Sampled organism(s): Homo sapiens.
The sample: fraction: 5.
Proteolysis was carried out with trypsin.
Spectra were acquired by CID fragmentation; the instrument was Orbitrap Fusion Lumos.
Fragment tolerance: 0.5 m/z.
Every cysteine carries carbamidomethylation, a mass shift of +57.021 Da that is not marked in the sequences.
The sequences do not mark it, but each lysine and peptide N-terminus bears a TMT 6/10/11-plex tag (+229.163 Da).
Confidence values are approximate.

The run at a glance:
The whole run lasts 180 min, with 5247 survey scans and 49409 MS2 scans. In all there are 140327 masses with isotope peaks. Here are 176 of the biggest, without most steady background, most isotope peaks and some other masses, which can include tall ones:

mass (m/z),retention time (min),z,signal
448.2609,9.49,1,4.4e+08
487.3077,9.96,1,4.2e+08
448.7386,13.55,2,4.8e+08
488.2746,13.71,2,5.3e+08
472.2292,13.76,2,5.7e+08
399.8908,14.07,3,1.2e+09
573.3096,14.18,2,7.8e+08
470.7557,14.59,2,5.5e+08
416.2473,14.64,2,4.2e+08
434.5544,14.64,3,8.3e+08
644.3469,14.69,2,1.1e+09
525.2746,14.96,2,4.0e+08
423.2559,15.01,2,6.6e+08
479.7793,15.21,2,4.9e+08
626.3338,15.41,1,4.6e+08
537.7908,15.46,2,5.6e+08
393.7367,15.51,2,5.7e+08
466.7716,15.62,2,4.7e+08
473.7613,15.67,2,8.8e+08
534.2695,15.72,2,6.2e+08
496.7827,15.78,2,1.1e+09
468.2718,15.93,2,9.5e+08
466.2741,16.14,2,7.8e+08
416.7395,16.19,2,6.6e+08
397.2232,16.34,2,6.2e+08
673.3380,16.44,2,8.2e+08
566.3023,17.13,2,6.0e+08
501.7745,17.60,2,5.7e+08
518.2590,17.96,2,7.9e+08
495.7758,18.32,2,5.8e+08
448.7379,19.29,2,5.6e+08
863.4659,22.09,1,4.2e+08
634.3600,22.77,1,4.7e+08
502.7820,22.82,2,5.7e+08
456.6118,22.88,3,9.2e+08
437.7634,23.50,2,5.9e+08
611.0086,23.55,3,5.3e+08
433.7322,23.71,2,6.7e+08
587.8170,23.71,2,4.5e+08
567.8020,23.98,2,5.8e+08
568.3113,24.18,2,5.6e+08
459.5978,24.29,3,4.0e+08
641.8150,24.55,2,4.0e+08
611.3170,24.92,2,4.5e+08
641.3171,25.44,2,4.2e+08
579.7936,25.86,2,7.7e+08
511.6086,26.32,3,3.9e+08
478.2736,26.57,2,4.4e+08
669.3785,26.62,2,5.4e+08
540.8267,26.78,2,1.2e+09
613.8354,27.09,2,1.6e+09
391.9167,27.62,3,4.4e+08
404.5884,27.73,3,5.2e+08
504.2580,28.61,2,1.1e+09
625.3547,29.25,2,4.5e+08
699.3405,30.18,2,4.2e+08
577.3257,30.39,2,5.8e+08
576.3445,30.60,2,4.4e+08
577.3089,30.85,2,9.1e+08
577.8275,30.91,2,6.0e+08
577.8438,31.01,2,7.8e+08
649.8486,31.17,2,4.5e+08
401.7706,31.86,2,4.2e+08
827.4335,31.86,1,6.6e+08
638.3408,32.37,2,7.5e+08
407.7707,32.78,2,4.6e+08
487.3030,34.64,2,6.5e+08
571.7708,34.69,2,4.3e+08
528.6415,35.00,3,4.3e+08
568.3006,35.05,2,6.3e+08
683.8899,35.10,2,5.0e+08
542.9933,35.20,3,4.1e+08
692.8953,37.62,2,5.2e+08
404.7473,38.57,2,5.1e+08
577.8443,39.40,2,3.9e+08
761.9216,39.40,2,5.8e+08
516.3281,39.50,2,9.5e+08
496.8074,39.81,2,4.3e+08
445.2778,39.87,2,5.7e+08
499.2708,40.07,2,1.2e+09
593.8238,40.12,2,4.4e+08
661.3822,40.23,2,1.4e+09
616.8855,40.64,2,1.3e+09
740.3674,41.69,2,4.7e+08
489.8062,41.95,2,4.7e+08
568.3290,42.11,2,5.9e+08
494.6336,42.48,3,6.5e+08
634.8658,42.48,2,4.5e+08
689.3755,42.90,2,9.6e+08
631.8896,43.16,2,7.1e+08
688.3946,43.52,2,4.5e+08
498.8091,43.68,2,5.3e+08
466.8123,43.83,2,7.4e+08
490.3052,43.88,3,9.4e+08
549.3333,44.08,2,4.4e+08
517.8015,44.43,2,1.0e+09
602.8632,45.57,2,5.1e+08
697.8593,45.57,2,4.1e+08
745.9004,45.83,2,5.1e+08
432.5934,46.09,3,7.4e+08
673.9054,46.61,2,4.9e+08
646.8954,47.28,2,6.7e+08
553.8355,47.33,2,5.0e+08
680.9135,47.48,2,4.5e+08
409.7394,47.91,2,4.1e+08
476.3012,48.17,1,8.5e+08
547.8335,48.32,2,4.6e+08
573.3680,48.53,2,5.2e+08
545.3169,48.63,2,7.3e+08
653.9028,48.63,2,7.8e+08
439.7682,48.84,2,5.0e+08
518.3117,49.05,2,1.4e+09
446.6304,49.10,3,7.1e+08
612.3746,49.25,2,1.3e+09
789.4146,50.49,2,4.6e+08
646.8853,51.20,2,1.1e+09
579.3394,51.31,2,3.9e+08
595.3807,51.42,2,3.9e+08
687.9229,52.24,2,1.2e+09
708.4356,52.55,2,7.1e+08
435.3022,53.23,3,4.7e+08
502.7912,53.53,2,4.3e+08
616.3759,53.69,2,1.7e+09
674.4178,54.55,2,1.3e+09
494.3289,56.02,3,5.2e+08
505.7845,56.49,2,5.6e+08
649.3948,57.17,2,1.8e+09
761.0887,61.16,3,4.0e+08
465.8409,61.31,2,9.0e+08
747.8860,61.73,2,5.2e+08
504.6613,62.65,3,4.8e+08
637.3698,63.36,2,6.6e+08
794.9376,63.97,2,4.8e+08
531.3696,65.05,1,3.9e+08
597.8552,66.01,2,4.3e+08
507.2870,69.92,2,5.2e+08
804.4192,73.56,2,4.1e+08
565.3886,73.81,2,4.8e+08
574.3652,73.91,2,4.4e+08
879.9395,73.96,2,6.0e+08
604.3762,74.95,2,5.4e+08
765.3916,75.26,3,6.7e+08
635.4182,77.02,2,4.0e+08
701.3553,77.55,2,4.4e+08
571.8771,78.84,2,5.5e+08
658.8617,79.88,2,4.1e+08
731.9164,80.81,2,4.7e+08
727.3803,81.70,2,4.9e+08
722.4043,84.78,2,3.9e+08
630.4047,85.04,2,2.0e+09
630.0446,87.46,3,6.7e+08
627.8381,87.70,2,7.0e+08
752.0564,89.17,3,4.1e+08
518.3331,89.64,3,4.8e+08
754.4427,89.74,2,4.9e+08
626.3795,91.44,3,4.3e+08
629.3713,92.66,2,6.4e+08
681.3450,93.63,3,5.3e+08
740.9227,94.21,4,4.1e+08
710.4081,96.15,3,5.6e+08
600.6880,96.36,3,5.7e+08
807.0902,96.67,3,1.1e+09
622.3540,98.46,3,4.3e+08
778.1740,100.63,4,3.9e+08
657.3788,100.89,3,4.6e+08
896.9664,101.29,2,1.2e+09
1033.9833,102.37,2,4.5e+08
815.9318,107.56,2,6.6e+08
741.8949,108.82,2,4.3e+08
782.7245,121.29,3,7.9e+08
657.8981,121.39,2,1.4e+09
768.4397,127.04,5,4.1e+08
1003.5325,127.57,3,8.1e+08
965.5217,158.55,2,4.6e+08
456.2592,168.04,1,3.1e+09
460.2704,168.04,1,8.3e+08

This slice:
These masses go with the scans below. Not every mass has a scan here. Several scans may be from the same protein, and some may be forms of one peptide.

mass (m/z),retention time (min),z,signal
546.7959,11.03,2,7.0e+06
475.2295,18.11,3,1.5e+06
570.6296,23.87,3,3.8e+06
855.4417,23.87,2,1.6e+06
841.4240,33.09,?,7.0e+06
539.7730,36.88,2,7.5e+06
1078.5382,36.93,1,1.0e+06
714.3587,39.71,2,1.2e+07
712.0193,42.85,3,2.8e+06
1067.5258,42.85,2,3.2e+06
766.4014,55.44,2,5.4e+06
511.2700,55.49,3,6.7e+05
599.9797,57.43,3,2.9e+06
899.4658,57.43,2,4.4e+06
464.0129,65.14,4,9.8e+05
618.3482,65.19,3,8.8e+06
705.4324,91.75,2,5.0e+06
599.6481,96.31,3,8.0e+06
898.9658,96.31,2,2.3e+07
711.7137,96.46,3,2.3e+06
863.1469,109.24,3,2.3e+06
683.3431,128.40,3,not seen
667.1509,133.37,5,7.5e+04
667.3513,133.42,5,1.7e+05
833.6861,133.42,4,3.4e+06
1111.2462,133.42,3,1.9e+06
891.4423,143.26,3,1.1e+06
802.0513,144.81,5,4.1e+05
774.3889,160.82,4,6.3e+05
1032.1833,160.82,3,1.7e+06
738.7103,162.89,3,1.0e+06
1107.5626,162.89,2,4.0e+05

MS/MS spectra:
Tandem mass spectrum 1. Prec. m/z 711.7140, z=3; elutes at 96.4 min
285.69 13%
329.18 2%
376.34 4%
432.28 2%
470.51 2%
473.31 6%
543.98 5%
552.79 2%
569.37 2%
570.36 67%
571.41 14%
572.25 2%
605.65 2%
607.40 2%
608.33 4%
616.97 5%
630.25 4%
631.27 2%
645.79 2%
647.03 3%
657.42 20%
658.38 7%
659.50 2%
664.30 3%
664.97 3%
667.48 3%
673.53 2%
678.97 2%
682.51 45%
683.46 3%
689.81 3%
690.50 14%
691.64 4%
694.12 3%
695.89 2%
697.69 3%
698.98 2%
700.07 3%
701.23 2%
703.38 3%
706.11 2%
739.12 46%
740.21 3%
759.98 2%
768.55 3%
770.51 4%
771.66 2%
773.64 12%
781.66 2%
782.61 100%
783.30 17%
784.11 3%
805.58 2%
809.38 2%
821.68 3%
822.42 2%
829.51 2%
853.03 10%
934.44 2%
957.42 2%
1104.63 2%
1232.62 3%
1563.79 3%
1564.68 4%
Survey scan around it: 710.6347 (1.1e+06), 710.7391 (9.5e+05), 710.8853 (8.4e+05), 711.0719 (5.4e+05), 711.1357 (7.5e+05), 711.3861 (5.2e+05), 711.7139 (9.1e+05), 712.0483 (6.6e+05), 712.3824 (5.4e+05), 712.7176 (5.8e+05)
Peaks accounted for: 285.69 is y(3)++, 329.18 is y(4)++, 376.34 is y(1)+, 432.28 is b(2)+, 473.31 is y(2)+, 552.79 is b(8)++, 570.36 is y(3)+, 571.41 is y(3)+ M+1, 616.97 is b(9)++, 630.25 is b(4)+, 631.27 is b(4)+ M+1, 657.42 is y(4)+, 658.38 is y(4)+ M+1, 682.51 is b(10)++, 739.12 is b(11)++, 770.51 is y(5)+, 771.66 is y(5)+ M+1, 773.64 is b(12)-H2O++, 782.61 is b(12)++, 957.42 is b(7)+, 1104.63 is b(8)+, 1232.62 is b(9)+, 1563.79 is b(12)+
ID: DSPTPETFQMLSPPK - confident, 99%
Source protein: Isoform 2 of Procollagen-lysine,2-oxoglutarate 5-dioxygenase 2 (PLOD2, O00469-2) (or a close relative)

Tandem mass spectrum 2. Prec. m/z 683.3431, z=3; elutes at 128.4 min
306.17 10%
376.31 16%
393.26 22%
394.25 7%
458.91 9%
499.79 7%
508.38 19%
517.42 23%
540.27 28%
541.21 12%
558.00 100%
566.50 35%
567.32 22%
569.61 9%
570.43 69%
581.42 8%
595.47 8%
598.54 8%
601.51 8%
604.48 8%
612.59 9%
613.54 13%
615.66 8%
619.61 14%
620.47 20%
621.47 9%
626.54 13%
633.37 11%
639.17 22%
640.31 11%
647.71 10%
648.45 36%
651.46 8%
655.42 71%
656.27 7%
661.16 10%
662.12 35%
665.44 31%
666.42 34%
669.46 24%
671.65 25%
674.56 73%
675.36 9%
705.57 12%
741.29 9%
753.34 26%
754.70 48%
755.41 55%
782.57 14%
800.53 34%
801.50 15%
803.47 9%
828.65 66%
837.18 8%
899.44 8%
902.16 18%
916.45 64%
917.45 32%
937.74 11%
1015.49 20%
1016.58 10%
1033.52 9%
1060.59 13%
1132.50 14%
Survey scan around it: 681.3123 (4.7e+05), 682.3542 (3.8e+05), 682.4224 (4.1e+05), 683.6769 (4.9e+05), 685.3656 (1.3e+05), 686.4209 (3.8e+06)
Peaks accounted for: 393.26 is y(3)+, 394.25 is y(3)+ M+1, 458.91 is y(7)++, 508.38 is y(8)++ or b(7)-H2O++, 517.42 is b(7)++, 540.27 is y(4)+, 541.21 is y(4)+ M+1, 558.00 is b(8)-H2O++, 648.45 is b(9)++, 705.57 is b(10)++, 753.34 is y(6)+, 754.70 is b(11)++, 803.47 is b(5)+, 828.65 is b(12)++, 899.44 is y(7)-NH3+, 902.16 is b(13)++, 916.45 is y(7)+, 917.45 is y(7)+ M+1, 937.74 is b(14)++, 1015.49 is y(8)+, 1016.58 is y(8)+ M+1, 1033.52 is b(7)+, 1132.50 is b(8)+
ID: LSEDEETVYNVFFAR - confident, 99%
Source protein: Transcription termination factor 2 (TTF2, Q9UNY4)

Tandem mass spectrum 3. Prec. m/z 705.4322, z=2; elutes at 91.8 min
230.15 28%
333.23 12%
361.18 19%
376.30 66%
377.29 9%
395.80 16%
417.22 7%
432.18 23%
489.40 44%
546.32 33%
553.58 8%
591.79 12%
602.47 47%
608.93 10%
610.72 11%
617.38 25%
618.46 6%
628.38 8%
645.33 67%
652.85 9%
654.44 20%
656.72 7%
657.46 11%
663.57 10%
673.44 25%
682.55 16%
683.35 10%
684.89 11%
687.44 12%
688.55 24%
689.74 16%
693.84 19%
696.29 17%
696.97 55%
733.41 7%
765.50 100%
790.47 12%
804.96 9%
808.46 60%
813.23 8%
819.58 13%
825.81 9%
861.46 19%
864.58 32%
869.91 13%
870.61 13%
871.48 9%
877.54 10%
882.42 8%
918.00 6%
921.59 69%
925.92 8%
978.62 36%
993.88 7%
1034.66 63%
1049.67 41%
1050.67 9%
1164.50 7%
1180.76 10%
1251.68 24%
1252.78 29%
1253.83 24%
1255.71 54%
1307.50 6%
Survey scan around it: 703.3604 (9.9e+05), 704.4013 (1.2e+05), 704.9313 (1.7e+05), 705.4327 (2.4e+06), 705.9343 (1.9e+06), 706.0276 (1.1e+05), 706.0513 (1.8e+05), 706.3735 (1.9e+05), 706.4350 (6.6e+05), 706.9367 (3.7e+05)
Peaks accounted for: 333.23 is a(1)+, 361.18 is b(1)+, 376.30 is y(1)+, 377.29 is y(1)+ M+1, 432.18 is b(2)+, 489.40 is y(2)+, 546.32 is b(3)+, 602.47 is y(3)+, 617.38 is a(4)+, 628.38 is b(4)-NH3+, 645.33 is b(4)+, 696.29 is precursor-H2O++, 765.50 is y(4)+, 790.47 is b(5)-H2O+, 808.46 is b(5)+, 864.58 is y(5)+, 921.59 is b(6)+, 978.62 is y(6)+, 1034.66 is b(7)+, 1049.67 is y(7)+, 1050.67 is y(7)+ M+1
ID: MANVYLIK - confident, 99%
Source protein: Isoform 2 of Procollagen-lysine,2-oxoglutarate 5-dioxygenase 2 (PLOD2, O00469-2) (or a close relative)

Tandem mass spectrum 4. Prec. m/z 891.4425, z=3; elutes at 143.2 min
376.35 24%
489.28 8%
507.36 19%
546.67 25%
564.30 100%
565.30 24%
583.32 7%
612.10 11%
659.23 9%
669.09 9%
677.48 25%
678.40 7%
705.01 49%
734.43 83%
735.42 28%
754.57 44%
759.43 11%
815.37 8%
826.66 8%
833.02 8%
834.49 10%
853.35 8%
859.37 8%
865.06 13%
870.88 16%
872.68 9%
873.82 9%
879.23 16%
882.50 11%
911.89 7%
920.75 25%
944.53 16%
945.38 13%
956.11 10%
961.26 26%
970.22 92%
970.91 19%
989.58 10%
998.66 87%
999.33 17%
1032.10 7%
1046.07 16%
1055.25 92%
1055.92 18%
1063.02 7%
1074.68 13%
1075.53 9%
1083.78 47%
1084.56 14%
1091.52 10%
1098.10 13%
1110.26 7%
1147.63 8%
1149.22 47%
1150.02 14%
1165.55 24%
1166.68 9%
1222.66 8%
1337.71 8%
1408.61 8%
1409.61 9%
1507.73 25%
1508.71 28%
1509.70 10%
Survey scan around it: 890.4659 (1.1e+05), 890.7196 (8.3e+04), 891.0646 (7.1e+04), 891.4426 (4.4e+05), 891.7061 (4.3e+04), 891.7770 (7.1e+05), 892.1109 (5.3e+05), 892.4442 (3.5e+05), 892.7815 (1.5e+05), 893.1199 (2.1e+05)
Peaks accounted for: 376.35 is y(1)+, 489.28 is y(2)-H2O+, 507.36 is y(2)+, 564.30 is y(3)+, 565.30 is y(3)+ M+1, 583.32 is y(9)++, 677.48 is y(4)+, 678.40 is y(4)+ M+1, 705.01 is b(11)++, 734.43 is y(5)+, 735.42 is y(5)+ M+1, 754.57 is b(12)++, 815.37 is b(6)+, 834.49 is b(13)++, 865.06 is y(14)++, 944.53 is b(7)+, 970.22 is b(16)++, 989.58 is b(17)-H2O++, 998.66 is b(17)++, 1046.07 is b(18)-H2O++, 1055.25 is b(18)++, 1074.68 is b(19)-H2O++, 1083.78 is b(19)++, 1091.52 is b(8)+, 1147.63 is y(9)-H2O+, 1149.22 is b(20)++, 1165.55 is y(9)+, 1166.68 is y(9)+ M+1, 1222.66 is b(9)+, 1337.71 is b(10)+, 1408.61 is b(11)+, 1507.73 is b(12)+, 1508.71 is b(12)+ M+1
ID: AASVQEEFMDAVCDGVGLGMK - confident, 99%
Source protein: Kinesin-like protein KIF14 (KIF14, Q15058)

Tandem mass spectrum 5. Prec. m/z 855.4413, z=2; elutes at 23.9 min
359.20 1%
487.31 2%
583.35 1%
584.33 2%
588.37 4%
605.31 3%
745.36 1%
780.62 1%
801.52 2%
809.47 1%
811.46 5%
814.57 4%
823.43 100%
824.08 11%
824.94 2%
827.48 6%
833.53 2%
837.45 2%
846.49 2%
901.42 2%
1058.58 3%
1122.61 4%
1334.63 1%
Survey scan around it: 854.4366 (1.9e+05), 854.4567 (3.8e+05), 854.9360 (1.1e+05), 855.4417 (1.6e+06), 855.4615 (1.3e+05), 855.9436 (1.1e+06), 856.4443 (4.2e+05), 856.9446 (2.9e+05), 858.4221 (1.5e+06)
Peaks accounted for: 588.37 is b(3)+, 809.47 is y(5)+, 846.49 is precursor-H2O++, 901.42 is b(6)+, 1122.61 is y(8)+
ID: EQTPSEAM[+15.9949]SQK - fairly confident, 90%
Source protein: Specifically androgen-regulated gene protein (SARG, Q9BW04)

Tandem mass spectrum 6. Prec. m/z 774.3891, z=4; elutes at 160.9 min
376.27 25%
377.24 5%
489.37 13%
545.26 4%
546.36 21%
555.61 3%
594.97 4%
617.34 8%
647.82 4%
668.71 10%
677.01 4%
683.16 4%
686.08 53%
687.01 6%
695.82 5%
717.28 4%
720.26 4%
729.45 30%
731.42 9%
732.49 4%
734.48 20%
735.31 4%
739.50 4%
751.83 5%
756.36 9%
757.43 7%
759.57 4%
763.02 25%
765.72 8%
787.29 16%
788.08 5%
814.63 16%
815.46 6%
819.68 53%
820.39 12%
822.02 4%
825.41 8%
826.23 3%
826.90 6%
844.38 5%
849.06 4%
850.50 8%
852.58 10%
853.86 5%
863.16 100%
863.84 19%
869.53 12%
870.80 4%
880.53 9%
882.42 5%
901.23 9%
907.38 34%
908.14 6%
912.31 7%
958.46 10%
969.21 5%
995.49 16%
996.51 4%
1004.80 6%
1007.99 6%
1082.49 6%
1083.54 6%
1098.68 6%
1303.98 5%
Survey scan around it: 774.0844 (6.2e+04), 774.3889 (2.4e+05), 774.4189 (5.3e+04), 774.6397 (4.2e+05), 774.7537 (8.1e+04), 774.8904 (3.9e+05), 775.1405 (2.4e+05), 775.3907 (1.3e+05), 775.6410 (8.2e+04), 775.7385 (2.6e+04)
Peaks accounted for: 376.27 is y(1)+, 377.24 is y(1)+ M+1, 489.37 is y(2)+, 546.36 is y(3)+, 617.34 is y(4)+, 686.08 is y(11)++, 729.45 is y(12)++ or y(5)-NH3+, 734.48 is b(10)++, 763.02 is b(11)++, 814.63 is y(14)++, 819.68 is b(12)++, 863.16 is b(13)++, 995.49 is b(16)-H2O++
ID: MVMPSWFDLMGLSPDAPEDEAGIK - fairly confident, 90%
Source protein: Acyl-protein thioesterase 2 (LYPLA2, O95372)

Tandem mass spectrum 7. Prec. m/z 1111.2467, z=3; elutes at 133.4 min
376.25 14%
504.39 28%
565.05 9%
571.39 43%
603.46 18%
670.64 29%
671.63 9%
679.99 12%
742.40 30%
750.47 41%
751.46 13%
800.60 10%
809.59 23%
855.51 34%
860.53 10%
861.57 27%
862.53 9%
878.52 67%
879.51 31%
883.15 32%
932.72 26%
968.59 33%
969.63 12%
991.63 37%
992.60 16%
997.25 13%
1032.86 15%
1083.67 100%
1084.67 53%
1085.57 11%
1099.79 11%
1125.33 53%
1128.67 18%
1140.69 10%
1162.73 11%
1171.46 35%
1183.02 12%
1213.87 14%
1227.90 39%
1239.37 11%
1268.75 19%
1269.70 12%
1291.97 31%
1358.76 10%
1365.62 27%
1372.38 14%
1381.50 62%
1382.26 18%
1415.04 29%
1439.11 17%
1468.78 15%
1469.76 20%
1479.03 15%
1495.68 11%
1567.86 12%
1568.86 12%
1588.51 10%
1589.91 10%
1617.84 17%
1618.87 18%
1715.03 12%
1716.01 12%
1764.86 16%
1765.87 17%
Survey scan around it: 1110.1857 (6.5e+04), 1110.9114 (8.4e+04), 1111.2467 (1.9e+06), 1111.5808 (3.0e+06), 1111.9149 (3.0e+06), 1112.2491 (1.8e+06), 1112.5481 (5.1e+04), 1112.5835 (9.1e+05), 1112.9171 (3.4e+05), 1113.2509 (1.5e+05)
Peaks accounted for: 376.25 is y(1)+, 504.39 is y(2)+, 565.05 is y(7)++, 571.39 is b(3)+, 603.46 is y(3)+, 679.99 is y(9)++, 742.40 is b(5)+, 750.47 is y(4)+, 751.46 is y(4)+ M+1, 809.59 is y(12)++, 855.51 is b(6)+, 860.53 is y(5)-H2O+, 878.52 is y(5)+, 879.51 is y(5)+ M+1, 883.15 is y(13)++, 932.72 is y(14)++, 968.59 is b(7)+, 969.63 is b(7)+ M+1, 991.63 is y(6)+, 992.60 is y(6)+ M+1, 997.25 is y(15)++ or y(25)+++, 1032.86 is y(16)++, 1083.67 is b(8)+, 1084.67 is b(8)+ M+1, 1125.33 is y(18)++, 1128.67 is y(7)+, 1140.69 is b(9)+, 1171.46 is b(20)++, 1183.02 is y(19)++, 1227.90 is b(21)++, 1239.37 is y(20)++, 1268.75 is b(10)+, 1269.70 is b(10)+ M+1, 1291.97 is b(22)++, 1358.76 is y(9)+, 1365.62 is b(23)++, 1372.38 is y(23)-H2O++, 1381.50 is y(23)++, 1415.04 is b(24)++, 1439.11 is y(24)++, 1468.78 is b(12)+, 1469.76 is b(25)-H2O++, 1479.03 is b(25)++, 1495.68 is y(25)++, 1567.86 is b(13)+, 1568.86 is b(13)+ M+1, 1617.84 is y(12)+, 1618.87 is y(12)+ M+1, 1715.03 is b(14)+, 1716.01 is b(14)+ M+1, 1764.86 is y(13)+, 1765.87 is y(13)+ M+1
ID: LLDGNLLDGQAEVFGSDDDHIQFVQK - confident, 99%
Source protein: Influenza virus NS1A-binding protein (IVNS1ABP, Q9Y6Y0)

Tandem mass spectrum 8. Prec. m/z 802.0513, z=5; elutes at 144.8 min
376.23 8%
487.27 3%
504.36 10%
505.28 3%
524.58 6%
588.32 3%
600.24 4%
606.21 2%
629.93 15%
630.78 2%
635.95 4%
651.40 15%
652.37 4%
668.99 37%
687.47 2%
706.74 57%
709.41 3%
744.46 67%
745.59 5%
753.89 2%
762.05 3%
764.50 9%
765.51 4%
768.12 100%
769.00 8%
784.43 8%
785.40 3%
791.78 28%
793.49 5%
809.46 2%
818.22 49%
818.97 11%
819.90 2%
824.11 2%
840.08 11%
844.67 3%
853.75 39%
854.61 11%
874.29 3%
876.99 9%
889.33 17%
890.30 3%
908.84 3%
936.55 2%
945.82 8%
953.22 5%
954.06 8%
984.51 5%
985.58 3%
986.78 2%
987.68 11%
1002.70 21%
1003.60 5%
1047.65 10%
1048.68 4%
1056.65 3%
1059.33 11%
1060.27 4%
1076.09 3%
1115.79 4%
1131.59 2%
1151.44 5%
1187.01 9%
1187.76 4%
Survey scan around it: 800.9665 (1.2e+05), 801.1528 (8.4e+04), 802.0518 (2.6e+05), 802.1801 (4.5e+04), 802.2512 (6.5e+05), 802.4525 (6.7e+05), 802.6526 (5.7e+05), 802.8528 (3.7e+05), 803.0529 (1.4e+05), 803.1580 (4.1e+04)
Peaks accounted for: 376.23 is y(1)+, 487.27 is y(2)-NH3+, 504.36 is y(2)+, 505.28 is y(2)+ M+1, 651.40 is y(3)+, 652.37 is y(3)+ M+1, 764.50 is y(4)+, 765.51 is y(4)+ M+1, 818.22 is y(12)++, 853.75 is y(13)++, 889.33 is y(14)++, 1002.70 is b(15)++, 1047.65 is y(7)+, 1048.68 is y(7)+ M+1, 1059.33 is b(16)++, 1115.79 is b(17)++, 1187.01 is b(19)++
ID: KEQGVLTGMNETSAVIIAAPQNFTPSVIFQK - confident, 99%
Source protein: AP-3 complex subunit beta-1 (AP3B1, O00203)

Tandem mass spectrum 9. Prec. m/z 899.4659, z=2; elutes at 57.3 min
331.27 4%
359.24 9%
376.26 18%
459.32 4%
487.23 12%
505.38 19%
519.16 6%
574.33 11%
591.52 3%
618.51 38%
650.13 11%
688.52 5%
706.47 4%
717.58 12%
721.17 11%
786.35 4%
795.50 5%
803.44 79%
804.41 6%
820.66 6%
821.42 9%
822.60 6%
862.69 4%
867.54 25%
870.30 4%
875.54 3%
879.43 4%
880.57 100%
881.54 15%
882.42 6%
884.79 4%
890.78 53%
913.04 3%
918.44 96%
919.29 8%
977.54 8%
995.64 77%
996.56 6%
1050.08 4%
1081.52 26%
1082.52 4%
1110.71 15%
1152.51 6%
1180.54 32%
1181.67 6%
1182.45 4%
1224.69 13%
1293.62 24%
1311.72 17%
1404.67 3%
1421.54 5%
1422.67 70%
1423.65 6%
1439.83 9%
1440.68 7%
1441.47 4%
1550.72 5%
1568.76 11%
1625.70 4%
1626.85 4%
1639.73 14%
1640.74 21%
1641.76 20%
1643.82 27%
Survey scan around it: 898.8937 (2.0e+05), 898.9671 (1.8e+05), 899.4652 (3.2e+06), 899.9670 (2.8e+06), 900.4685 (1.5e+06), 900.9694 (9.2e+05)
Peaks accounted for: 331.27 is a(1)+, 359.24 is b(1)+, 376.26 is y(1)+, 459.32 is a(2)+, 487.23 is b(2)+, 505.38 is y(2)+, 574.33 is b(3)+, 618.51 is y(3)+, 688.52 is b(4)+, 717.58 is y(4)+, 786.35 is b(5)-NH3+, 803.44 is b(5)+, 804.41 is b(5)+ M+1, 862.69 is y(5)-H2O+, 880.57 is y(5)+, 881.54 is y(5)+ M+1, 890.78 is precursor-H2O++, 918.44 is b(6)+, 919.29 is b(6)+ M+1, 977.54 is y(6)-H2O+, 995.64 is y(6)+, 996.56 is y(6)+ M+1, 1081.52 is b(7)+, 1082.52 is b(7)+ M+1, 1110.71 is y(7)+, 1152.51 is a(8)+, 1180.54 is b(8)+, 1181.67 is b(8)+ M+1, 1224.69 is y(8)+, 1293.62 is b(9)+, 1311.72 is y(9)+, 1404.67 is b(10)-H2O+, 1422.67 is b(10)+, 1423.65 is b(10)+ M+1, 1439.83 is y(10)+, 1440.68 is y(10)+ M+1
ID: EQSNDDYVLEK - confident, 99%
Source protein: DNA excision repair protein ERCC-6 (ERCC6, Q03468)

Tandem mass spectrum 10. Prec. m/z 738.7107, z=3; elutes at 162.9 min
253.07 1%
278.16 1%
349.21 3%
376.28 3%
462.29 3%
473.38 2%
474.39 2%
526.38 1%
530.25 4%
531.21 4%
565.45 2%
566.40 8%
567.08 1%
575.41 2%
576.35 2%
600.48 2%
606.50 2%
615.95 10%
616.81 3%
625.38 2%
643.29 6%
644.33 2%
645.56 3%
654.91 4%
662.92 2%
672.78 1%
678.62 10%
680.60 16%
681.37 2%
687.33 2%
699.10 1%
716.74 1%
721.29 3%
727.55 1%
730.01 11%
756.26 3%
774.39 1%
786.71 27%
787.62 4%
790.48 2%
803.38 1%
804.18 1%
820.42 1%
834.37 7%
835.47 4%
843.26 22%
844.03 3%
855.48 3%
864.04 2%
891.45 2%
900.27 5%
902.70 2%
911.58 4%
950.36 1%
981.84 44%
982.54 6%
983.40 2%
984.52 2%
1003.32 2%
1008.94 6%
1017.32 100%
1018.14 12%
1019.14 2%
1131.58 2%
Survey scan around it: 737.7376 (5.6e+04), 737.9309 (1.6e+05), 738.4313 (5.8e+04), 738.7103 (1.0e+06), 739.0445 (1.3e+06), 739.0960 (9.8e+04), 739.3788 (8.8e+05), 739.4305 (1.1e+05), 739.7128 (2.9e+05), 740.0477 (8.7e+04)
Peaks accounted for: 349.21 is a(1)+, 530.25 is y(4)+, 566.40 is b(8)++, 615.95 is b(9)++, 643.29 is y(5)+, 644.33 is y(5)+ M+1, 680.60 is b(10)++, 730.01 is b(11)++, 756.26 is y(6)+, 786.71 is b(12)++, 834.37 is b(5)+, 835.47 is b(5)+ M+1, 843.26 is b(13)++, 855.48 is y(7)+, 981.84 is b(15)++, 1017.32 is b(16)++, 1131.58 is b(8)+
ID: FDDLNPEAVEVLLNYAY - fairly confident, 90%
Source protein: Influenza virus NS1A-binding protein (IVNS1ABP, Q9Y6Y0)

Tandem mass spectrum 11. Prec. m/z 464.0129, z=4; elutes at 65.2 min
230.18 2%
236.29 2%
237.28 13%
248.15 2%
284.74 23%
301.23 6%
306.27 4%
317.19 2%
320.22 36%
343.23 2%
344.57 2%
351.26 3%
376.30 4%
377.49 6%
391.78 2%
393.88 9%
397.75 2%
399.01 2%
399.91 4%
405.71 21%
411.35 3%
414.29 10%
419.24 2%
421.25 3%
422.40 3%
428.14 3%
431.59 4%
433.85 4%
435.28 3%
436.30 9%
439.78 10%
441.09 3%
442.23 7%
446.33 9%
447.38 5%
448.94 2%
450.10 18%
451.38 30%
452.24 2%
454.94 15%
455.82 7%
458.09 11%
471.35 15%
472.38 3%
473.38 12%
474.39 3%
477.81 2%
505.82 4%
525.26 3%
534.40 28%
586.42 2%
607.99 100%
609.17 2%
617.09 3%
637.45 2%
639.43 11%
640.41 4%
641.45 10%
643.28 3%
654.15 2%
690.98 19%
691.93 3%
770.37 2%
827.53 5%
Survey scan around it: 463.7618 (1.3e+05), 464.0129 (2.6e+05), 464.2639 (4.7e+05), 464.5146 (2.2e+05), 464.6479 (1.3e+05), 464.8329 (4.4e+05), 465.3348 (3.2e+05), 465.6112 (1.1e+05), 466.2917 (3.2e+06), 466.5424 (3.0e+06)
Peaks accounted for: 237.28 is y(2)++, 284.74 is b(3)++, 320.22 is b(4)++, 376.30 is y(1)+, 393.88 is b(5)++, 405.71 is y(9)+++, 458.09 is b(7)++, 471.35 is b(2)+, 472.38 is b(2)+ M+1, 473.38 is y(2)+, 474.39 is y(2)+ M+1, 505.82 is y(7)++, 534.40 is y(8)++, 607.99 is y(9)++, 639.43 is b(4)+, 640.41 is b(4)+ M+1, 641.45 is b(10)++, 690.98 is b(11)++
ID: IQPAFGADHDVPK - confident, 99%
Source protein: DNA excision repair protein ERCC-6 (ERCC6, Q03468)

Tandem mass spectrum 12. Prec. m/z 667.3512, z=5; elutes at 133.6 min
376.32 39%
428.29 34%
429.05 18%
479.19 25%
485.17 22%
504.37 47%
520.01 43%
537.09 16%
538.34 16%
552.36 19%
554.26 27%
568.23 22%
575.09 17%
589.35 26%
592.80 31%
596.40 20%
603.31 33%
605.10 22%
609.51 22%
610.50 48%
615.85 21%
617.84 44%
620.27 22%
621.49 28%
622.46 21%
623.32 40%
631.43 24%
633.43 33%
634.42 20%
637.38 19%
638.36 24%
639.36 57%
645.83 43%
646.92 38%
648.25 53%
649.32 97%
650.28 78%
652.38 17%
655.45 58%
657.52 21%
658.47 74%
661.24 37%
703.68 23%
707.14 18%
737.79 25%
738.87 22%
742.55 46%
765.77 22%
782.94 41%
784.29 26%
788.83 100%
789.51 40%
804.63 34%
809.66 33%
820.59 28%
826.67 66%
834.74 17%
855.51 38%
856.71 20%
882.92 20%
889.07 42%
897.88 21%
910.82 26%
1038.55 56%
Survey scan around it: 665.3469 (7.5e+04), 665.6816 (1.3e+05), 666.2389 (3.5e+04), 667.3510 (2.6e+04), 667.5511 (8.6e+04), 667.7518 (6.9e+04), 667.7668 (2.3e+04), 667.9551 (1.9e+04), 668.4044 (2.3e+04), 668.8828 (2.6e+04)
Peaks accounted for: 376.32 is y(1)+, 428.29 is a(2)+, 504.37 is y(2)+, 603.31 is y(3)+, 742.55 is b(5)+, 826.67 is y(20)+++, 855.51 is b(6)+, 856.71 is b(6)+ M+1, 882.92 is y(13)++
ID: LLDGNLLDGQAEVFGSDDDHIQFVQK isolated at M+1 - fairly confident, 85%
Source protein: Influenza virus NS1A-binding protein (IVNS1ABP, Q9Y6Y0)

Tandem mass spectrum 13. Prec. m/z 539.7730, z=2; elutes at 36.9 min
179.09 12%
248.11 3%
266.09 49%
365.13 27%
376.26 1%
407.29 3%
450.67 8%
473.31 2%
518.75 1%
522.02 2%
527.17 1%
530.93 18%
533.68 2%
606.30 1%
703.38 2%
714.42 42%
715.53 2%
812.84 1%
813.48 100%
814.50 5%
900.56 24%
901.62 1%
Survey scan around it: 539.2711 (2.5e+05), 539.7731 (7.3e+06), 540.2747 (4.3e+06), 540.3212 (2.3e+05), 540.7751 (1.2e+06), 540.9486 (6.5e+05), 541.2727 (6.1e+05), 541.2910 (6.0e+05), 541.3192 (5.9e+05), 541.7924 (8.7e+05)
Peaks accounted for: 179.09 is y(1)+, 248.11 is y(2)-H2O+, 266.09 is y(2)+, 365.13 is y(3)+, 473.31 is b(2)+, 530.93 is precursor-H2O++, 714.42 is b(5)+, 715.53 is b(5)+ M+1, 813.48 is b(6)+, 814.50 is b(6)+ M+1, 900.56 is b(7)+, 901.62 is b(7)+ M+1
ID: NEAGIVSC - confident, 99%
Source protein: Palladin (PALLD, Q8WX93) (or a close relative)

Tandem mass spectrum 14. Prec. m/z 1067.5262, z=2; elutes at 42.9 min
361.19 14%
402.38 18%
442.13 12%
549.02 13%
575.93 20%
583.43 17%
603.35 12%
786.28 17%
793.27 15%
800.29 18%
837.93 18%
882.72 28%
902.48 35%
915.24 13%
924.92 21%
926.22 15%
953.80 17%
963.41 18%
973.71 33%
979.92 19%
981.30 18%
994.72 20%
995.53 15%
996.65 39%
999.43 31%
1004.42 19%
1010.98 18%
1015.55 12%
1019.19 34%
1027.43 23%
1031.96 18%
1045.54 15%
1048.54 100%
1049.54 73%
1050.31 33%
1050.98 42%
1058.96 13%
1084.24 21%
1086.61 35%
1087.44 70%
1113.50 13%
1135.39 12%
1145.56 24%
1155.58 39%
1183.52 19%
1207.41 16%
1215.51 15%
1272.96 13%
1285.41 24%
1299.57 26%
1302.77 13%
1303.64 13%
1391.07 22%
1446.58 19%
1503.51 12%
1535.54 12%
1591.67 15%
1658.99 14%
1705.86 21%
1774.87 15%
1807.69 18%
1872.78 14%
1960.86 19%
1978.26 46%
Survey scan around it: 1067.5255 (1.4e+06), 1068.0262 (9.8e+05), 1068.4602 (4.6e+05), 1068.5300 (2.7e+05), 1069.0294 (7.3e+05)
Peaks accounted for: 361.19 is y(3)+, 402.38 is a(2)+, 603.35 is a(4)+, 902.48 is y(8)+, 1048.54 is b(9)+, 1049.54 is b(9)+ M+1, 1086.61 is y(10)+, 1145.56 is b(10)+, 1215.51 is y(11)+, 1302.77 is y(12)+, 1303.64 is y(12)+ M+1, 1446.58 is y(14)+, 1503.51 is y(15)+, 1658.99 is b(15)+, 1872.78 is b(17)+
ID: TVNSGGSSEPSPTEVDVSR - confident, 99%
Source protein: F-box only protein 38 (FBXO38, Q6PIJ6)

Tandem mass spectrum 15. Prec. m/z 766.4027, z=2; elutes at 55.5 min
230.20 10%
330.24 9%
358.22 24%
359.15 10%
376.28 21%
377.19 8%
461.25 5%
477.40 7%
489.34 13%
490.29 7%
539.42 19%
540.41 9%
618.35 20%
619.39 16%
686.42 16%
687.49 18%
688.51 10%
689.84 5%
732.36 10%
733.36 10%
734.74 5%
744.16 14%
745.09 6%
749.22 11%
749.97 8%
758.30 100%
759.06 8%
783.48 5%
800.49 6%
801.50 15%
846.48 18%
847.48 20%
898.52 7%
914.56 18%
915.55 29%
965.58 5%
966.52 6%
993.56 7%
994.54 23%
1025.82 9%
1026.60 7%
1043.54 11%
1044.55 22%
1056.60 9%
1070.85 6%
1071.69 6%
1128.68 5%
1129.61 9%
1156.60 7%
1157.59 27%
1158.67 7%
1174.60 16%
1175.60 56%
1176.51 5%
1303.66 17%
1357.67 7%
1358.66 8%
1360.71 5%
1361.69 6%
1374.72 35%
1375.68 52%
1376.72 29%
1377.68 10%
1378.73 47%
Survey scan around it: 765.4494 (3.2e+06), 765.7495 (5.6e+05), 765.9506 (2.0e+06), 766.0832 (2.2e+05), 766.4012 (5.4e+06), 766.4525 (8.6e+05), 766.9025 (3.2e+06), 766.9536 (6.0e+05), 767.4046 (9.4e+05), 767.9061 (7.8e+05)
Peaks accounted for: 330.24 is a(1)+, 358.22 is b(1)+, 376.28 is y(1)+, 461.25 is a(2)+, 489.34 is b(2)+, 539.42 is y(2)+, 618.35 is b(3)+, 686.42 is y(3)+, 732.36 is b(4)+, 758.30 is precursor-NH3++, 783.48 is y(4)-NH3+, 800.49 is y(4)+, 846.48 is b(5)+, 914.56 is y(5)+, 965.58 is a(6)+, 993.56 is b(6)+, 1043.54 is y(6)+, 1157.59 is y(7)-NH3+, 1158.67 is y(7)-NH3+ M+1, 1174.60 is y(7)+
ID: QMENNFYK - confident, 99%
Source protein: DNA excision repair protein ERCC-6 (ERCC6, Q03468)

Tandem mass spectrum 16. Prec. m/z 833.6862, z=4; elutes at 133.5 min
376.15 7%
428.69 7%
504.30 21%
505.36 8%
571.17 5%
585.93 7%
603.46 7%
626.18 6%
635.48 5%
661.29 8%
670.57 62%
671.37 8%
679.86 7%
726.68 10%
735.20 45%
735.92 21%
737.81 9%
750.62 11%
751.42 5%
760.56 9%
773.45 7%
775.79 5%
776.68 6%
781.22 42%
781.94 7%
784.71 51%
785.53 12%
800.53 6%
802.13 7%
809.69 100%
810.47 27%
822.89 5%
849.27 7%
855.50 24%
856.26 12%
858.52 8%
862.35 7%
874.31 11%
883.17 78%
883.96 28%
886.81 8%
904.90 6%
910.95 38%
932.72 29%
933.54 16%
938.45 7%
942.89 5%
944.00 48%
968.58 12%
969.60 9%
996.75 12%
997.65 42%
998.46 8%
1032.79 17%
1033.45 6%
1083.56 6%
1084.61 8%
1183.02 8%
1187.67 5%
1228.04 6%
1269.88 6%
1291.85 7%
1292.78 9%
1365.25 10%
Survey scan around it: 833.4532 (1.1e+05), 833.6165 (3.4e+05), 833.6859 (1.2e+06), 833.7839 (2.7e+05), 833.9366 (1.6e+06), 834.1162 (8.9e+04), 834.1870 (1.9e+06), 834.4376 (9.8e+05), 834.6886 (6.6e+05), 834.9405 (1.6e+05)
Same neutral mass as scan 7, in a different charge state and at about the same time. Recurring here: scan 7's y(2)+, y(3)+, y(9)++, y(12)++, y(13)++, y(14)++, y(16)++ and y(19)++.
Peaks accounted for: 504.30 is y(2)+, 505.36 is y(2)+ M+1, 603.46 is y(3)+, 670.57 is b(11)++, 679.86 is y(9)++, 750.62 is y(4)+ or y(18)+++, 781.22 is y(11)++, 784.71 is b(13)++, 809.69 is y(12)++, 855.50 is b(6)+, 883.17 is y(13)++, 886.81 is b(15)++, 932.72 is y(14)++, 968.58 is b(7)+, 969.60 is b(7)+ M+1, 1032.79 is y(16)++, 1083.56 is b(8)+, 1183.02 is y(19)++, 1291.85 is b(22)++, 1365.25 is b(23)++
ID: LLDGNLLDGQAEVFGSDDDHIQFVQK - confident, 99%
Source protein: Influenza virus NS1A-binding protein (IVNS1ABP, Q9Y6Y0)

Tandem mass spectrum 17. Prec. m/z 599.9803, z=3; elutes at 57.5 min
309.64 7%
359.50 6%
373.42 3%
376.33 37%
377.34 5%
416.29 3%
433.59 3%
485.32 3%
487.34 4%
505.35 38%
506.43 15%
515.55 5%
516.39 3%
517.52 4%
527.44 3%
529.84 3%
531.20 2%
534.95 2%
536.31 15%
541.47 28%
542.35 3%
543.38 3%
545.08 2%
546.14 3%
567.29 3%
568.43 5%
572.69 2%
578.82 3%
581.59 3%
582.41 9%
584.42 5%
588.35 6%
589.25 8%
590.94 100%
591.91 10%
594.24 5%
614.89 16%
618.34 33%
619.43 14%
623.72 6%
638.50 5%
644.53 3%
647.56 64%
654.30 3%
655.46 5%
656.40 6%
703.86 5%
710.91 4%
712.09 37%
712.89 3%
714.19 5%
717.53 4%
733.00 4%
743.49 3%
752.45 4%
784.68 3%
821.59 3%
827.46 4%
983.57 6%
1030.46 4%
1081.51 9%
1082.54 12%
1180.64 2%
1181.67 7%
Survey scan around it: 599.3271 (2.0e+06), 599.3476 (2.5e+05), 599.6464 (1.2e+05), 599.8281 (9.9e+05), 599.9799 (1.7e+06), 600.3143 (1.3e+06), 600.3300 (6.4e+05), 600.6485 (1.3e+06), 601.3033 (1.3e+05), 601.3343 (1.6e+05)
Same neutral mass as scan 9, in a different charge state and at about the same time. Recurring here: that scan's b(7)+, b(8)+, y(1)+, y(2)+, y(3)+ and y(4)+.
Peaks accounted for: 376.33 is y(1)+, 377.34 is y(1)+ M+1, 505.35 is y(2)+, 506.43 is y(2)+ M+1, 541.47 is b(7)++, 590.94 is b(8)++, 618.34 is y(3)+, 619.43 is y(3)+ M+1, 647.56 is b(9)++, 656.40 is y(9)++, 712.09 is b(10)++, 717.53 is y(4)+, 1081.51 is b(7)+, 1180.64 is b(8)+
ID: EQSNDDYVLEK - confident, 99%
Source protein: DNA excision repair protein ERCC-6 (ERCC6, Q03468)

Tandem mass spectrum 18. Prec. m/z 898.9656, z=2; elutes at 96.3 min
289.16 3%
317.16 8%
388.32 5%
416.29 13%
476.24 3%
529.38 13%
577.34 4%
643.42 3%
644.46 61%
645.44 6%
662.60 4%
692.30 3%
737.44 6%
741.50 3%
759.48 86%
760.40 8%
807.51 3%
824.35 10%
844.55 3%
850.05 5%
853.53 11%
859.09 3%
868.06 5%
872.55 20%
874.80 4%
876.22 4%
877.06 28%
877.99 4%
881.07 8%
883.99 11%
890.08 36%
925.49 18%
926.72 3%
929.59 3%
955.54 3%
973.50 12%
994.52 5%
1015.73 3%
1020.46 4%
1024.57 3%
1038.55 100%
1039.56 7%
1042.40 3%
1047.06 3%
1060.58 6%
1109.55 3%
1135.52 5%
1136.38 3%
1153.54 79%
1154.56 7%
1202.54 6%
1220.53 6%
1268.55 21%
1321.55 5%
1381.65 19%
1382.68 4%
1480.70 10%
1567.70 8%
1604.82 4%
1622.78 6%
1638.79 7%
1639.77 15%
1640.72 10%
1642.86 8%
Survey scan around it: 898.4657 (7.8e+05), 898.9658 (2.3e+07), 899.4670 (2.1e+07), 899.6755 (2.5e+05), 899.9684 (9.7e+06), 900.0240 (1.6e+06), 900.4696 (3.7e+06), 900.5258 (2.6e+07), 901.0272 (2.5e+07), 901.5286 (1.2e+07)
Peaks accounted for: 289.16 is a(1)+, 317.16 is b(1)+, 388.32 is a(2)+, 416.29 is b(2)+, 476.24 is y(4)+, 529.38 is b(3)+, 577.34 is y(5)+, 644.46 is b(4)+, 645.44 is b(4)+ M+1, 737.44 is y(6)+, 741.50 is b(5)-H2O+, 759.48 is b(5)+, 760.40 is b(5)+ M+1, 824.35 is y(7)+, 844.55 is a(6)+, 872.55 is b(6)+, 890.08 is precursor-H2O++, 925.49 is y(8)+, 955.54 is b(7)-H2O+, 973.50 is b(7)+, 1020.46 is y(9)-H2O+, 1038.55 is y(9)+, 1039.56 is y(9)+ M+1, 1060.58 is b(8)+, 1135.52 is y(10)-H2O+, 1136.38 is y(10)-H2O+ M+1, 1153.54 is y(10)+, 1154.56 is y(10)+ M+1, 1202.54 is b(9)-H2O+, 1220.53 is b(9)+, 1268.55 is y(11)+, 1321.55 is b(10)+, 1381.65 is y(12)+, 1382.68 is y(12)+ M+1, 1480.70 is y(13)+, 1604.82 is b(13)-H2O+, 1622.78 is b(13)+
ID: SVLDDLTSCTTSLR - confident, 99%
Source protein: DNA excision repair protein ERCC-6 (ERCC6, Q03468)

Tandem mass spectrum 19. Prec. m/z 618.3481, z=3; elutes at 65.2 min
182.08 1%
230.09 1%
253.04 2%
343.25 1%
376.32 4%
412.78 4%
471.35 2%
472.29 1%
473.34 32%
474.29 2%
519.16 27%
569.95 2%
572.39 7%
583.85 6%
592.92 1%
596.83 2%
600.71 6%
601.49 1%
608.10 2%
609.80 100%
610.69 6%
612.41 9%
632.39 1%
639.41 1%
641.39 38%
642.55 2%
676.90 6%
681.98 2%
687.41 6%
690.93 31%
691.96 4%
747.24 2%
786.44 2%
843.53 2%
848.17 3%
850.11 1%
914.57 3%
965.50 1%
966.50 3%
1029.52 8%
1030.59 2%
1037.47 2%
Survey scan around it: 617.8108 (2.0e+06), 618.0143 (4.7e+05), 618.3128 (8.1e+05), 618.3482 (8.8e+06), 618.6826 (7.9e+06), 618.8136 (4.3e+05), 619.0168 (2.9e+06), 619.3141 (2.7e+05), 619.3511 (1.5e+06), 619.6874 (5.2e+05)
Same neutral mass as scan 11, at another charge and at about the same time. The peaks in common include that scan's b(2)+, b(4)+, b(10)++, b(11)++, y(1)+ and y(2)+.
Peaks accounted for: 343.25 is b(1)+, 376.32 is y(1)+, 412.78 is y(5)++, 471.35 is b(2)+, 473.34 is y(2)+, 474.29 is y(2)+ M+1, 572.39 is y(3)+, 583.85 is b(9)++, 612.41 is precursor-H2O+++, 639.41 is b(4)+, 641.39 is b(10)++, 687.41 is y(4)+, 690.93 is b(11)++, 786.44 is b(5)+, 843.53 is b(6)+, 914.57 is b(7)+, 1029.52 is b(8)+, 1030.59 is b(8)+ M+1
ID: IQPAFGADHDVPK - confident, 99%
Source protein: DNA excision repair protein ERCC-6 (ERCC6, Q03468)

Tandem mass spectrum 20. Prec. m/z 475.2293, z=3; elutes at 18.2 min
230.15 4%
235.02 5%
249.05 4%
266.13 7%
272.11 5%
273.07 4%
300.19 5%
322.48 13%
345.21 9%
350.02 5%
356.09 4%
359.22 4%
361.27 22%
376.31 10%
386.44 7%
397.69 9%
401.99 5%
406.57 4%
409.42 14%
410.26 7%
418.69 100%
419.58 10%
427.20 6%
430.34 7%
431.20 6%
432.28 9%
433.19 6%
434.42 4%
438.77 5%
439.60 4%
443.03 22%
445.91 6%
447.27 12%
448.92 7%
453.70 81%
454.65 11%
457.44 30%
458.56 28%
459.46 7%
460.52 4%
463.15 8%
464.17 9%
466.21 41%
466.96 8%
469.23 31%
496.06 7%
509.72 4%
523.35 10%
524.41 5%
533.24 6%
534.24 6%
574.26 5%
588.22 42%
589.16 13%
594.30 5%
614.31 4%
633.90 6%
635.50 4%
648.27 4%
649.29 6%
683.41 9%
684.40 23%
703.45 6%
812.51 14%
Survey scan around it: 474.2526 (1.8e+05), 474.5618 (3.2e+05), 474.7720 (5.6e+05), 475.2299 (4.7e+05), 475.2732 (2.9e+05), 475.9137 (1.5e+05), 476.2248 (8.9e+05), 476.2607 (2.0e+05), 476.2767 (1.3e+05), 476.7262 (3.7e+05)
Peaks accounted for: nothing assigned
ID: no peptide assigned

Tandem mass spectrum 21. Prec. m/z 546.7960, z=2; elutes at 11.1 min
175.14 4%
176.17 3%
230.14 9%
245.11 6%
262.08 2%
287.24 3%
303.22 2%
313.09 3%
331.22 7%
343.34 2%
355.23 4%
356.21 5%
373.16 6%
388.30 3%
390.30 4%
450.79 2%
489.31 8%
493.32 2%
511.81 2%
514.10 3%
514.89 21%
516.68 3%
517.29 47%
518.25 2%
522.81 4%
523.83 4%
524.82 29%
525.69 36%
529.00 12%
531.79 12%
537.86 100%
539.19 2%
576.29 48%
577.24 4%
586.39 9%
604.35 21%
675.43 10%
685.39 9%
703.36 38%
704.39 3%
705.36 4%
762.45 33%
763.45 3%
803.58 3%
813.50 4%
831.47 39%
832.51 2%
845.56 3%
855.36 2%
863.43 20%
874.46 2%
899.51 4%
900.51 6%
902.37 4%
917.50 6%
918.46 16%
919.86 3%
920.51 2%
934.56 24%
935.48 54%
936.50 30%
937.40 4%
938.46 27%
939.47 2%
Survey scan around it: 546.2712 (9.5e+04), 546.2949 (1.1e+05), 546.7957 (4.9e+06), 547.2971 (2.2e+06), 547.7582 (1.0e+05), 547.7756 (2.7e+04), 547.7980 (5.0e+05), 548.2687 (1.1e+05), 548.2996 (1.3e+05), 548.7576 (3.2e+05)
Peaks accounted for: 175.14 is y(1)+, 262.08 is y(2)+, 303.22 is a(1)+, 331.22 is b(1)+, 388.30 is b(2)+, 390.30 is y(3)+, 517.29 is b(3)+, 518.25 is b(3)+ M+1, 537.86 is precursor-H2O++, 576.29 is y(5)+, 577.24 is y(5)+ M+1, 586.39 is b(4)-H2O+, 604.35 is b(4)+, 675.43 is a(5)+, 685.39 is b(5)-H2O+, 703.36 is b(5)+, 704.39 is b(5)+ M+1, 705.36 is y(6)+, 762.45 is y(7)+, 763.45 is y(7)+ M+1, 813.50 is b(6)-H2O+, 831.47 is b(6)+, 832.51 is b(6)+ M+1, 900.51 is b(7)-H2O+, 918.46 is b(7)+
ID: TGESVQSR - confident, 99%
Source protein: F-box only protein 38 (FBXO38, Q6PIJ6)

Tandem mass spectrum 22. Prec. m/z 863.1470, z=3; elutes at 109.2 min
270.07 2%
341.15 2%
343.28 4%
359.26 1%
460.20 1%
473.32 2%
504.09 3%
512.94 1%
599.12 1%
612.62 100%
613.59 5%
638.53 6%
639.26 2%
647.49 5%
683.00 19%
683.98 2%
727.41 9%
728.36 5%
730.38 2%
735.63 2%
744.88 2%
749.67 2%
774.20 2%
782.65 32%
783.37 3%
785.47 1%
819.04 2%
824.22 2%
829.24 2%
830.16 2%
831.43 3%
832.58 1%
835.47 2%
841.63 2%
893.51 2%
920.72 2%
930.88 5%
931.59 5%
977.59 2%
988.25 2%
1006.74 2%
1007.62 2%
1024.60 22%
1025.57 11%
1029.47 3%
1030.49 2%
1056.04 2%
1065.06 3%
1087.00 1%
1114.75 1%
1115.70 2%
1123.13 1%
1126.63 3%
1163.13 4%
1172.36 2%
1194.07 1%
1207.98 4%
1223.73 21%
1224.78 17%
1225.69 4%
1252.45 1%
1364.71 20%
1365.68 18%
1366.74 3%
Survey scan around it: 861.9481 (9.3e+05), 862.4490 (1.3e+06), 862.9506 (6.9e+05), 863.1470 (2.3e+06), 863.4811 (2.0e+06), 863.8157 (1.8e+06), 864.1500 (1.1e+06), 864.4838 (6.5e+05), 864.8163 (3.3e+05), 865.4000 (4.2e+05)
Peaks accounted for: 343.28 is b(1)+, 612.62 is y(12)++, 683.00 is b(12)++, 727.41 is b(5)+, 728.36 is b(5)+ M+1, 730.38 is y(7)+, 782.65 is y(16)++, 930.88 is y(19)++, 1024.60 is b(8)+, 1025.57 is b(8)+ M+1, 1126.63 is y(11)+, 1223.73 is y(12)+, 1224.78 is y(12)+ M+1, 1364.71 is b(12)+, 1365.68 is b(12)+ M+1
ID: LPGTEPSLPDGAPPVTVQAATLAR - confident, 99%
Source protein: Dedicator of cytokinesis protein 6 (DOCK6, Q96HP0)

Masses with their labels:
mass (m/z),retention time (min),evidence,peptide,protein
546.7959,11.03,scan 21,TGESVQSR,FBXO38
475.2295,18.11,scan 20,not assigned,-
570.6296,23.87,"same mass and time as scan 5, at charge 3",EQTPSEAM[+15.9949]SQK,SARG
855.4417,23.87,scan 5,EQTPSEAM[+15.9949]SQK,SARG
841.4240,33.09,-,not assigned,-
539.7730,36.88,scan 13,NEAGIVSC,PALLD (or a close relative)
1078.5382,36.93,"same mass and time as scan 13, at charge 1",NEAGIVSC,PALLD (or a close relative)
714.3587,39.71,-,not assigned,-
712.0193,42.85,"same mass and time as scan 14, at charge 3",TVNSGGSSEPSPTEVDVSR,FBXO38
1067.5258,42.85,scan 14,TVNSGGSSEPSPTEVDVSR,FBXO38
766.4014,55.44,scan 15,QMENNFYK,ERCC6
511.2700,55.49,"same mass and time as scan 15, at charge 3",QMENNFYK,ERCC6
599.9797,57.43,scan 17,EQSNDDYVLEK,ERCC6
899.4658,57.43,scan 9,EQSNDDYVLEK,ERCC6
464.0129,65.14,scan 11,IQPAFGADHDVPK,ERCC6
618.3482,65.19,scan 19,IQPAFGADHDVPK,ERCC6
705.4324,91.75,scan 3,MANVYLIK,PLOD2 (or a close relative)
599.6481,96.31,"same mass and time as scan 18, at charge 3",SVLDDLTSCTTSLR,ERCC6
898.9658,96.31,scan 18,SVLDDLTSCTTSLR,ERCC6
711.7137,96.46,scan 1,DSPTPETFQMLSPPK,PLOD2 (or a close relative)
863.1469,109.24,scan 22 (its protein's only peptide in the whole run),LPGTEPSLPDGAPPVTVQAATLAR,DOCK6 (rests on one peptide)
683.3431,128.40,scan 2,LSEDEETVYNVFFAR,TTF2
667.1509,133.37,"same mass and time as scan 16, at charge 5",LLDGNLLDGQAEVFGSDDDHIQFVQK,IVNS1ABP
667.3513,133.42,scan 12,LLDGNLLDGQAEVFGSDDDHIQFVQK isolated at M+1,IVNS1ABP
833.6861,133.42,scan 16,LLDGNLLDGQAEVFGSDDDHIQFVQK,IVNS1ABP
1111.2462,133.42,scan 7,LLDGNLLDGQAEVFGSDDDHIQFVQK,IVNS1ABP
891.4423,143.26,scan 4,AASVQEEFMDAVCDGVGLGMK,KIF14
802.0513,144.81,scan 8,KEQGVLTGMNETSAVIIAAPQNFTPSVIFQK,AP3B1
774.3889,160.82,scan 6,MVMPSWFDLMGLSPDAPEDEAGIK,LYPLA2
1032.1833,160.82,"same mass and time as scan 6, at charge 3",MVMPSWFDLMGLSPDAPEDEAGIK,LYPLA2
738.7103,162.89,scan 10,FDDLNPEAVEVLLNYAY,IVNS1ABP
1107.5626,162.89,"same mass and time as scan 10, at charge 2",FDDLNPEAVEVLLNYAY,IVNS1ABP

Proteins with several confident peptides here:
- Scans 1 and 3: 2 peptides of Isoform 2 of Procollagen-lysine,2-oxoglutarate 5-dioxygenase 2 (PLOD2, O00469-2). These scans cover residues 461-468 and 507-521 of its 758 residues. Each could also come from a close relative.
- Scans 7, 10, 12 and 16: 2 peptides of Influenza virus NS1A-binding protein (IVNS1ABP, Q9Y6Y0). These scans cover residues 75-91 and 231-256 of its 642 residues.
- Scans 9, 11, 15, 17, 18 and 19: 4 peptides of DNA excision repair protein ERCC-6 (ERCC6, Q03468). These scans cover residues 135-148, 1040-1052, 1173-1180 and 1244-1254 of its 1493 residues.
- Scans 14 and 21: 2 peptides of F-box only protein 38 (FBXO38, Q6PIJ6). These scans cover residues 629-636 and 730-748 of its 1188 residues.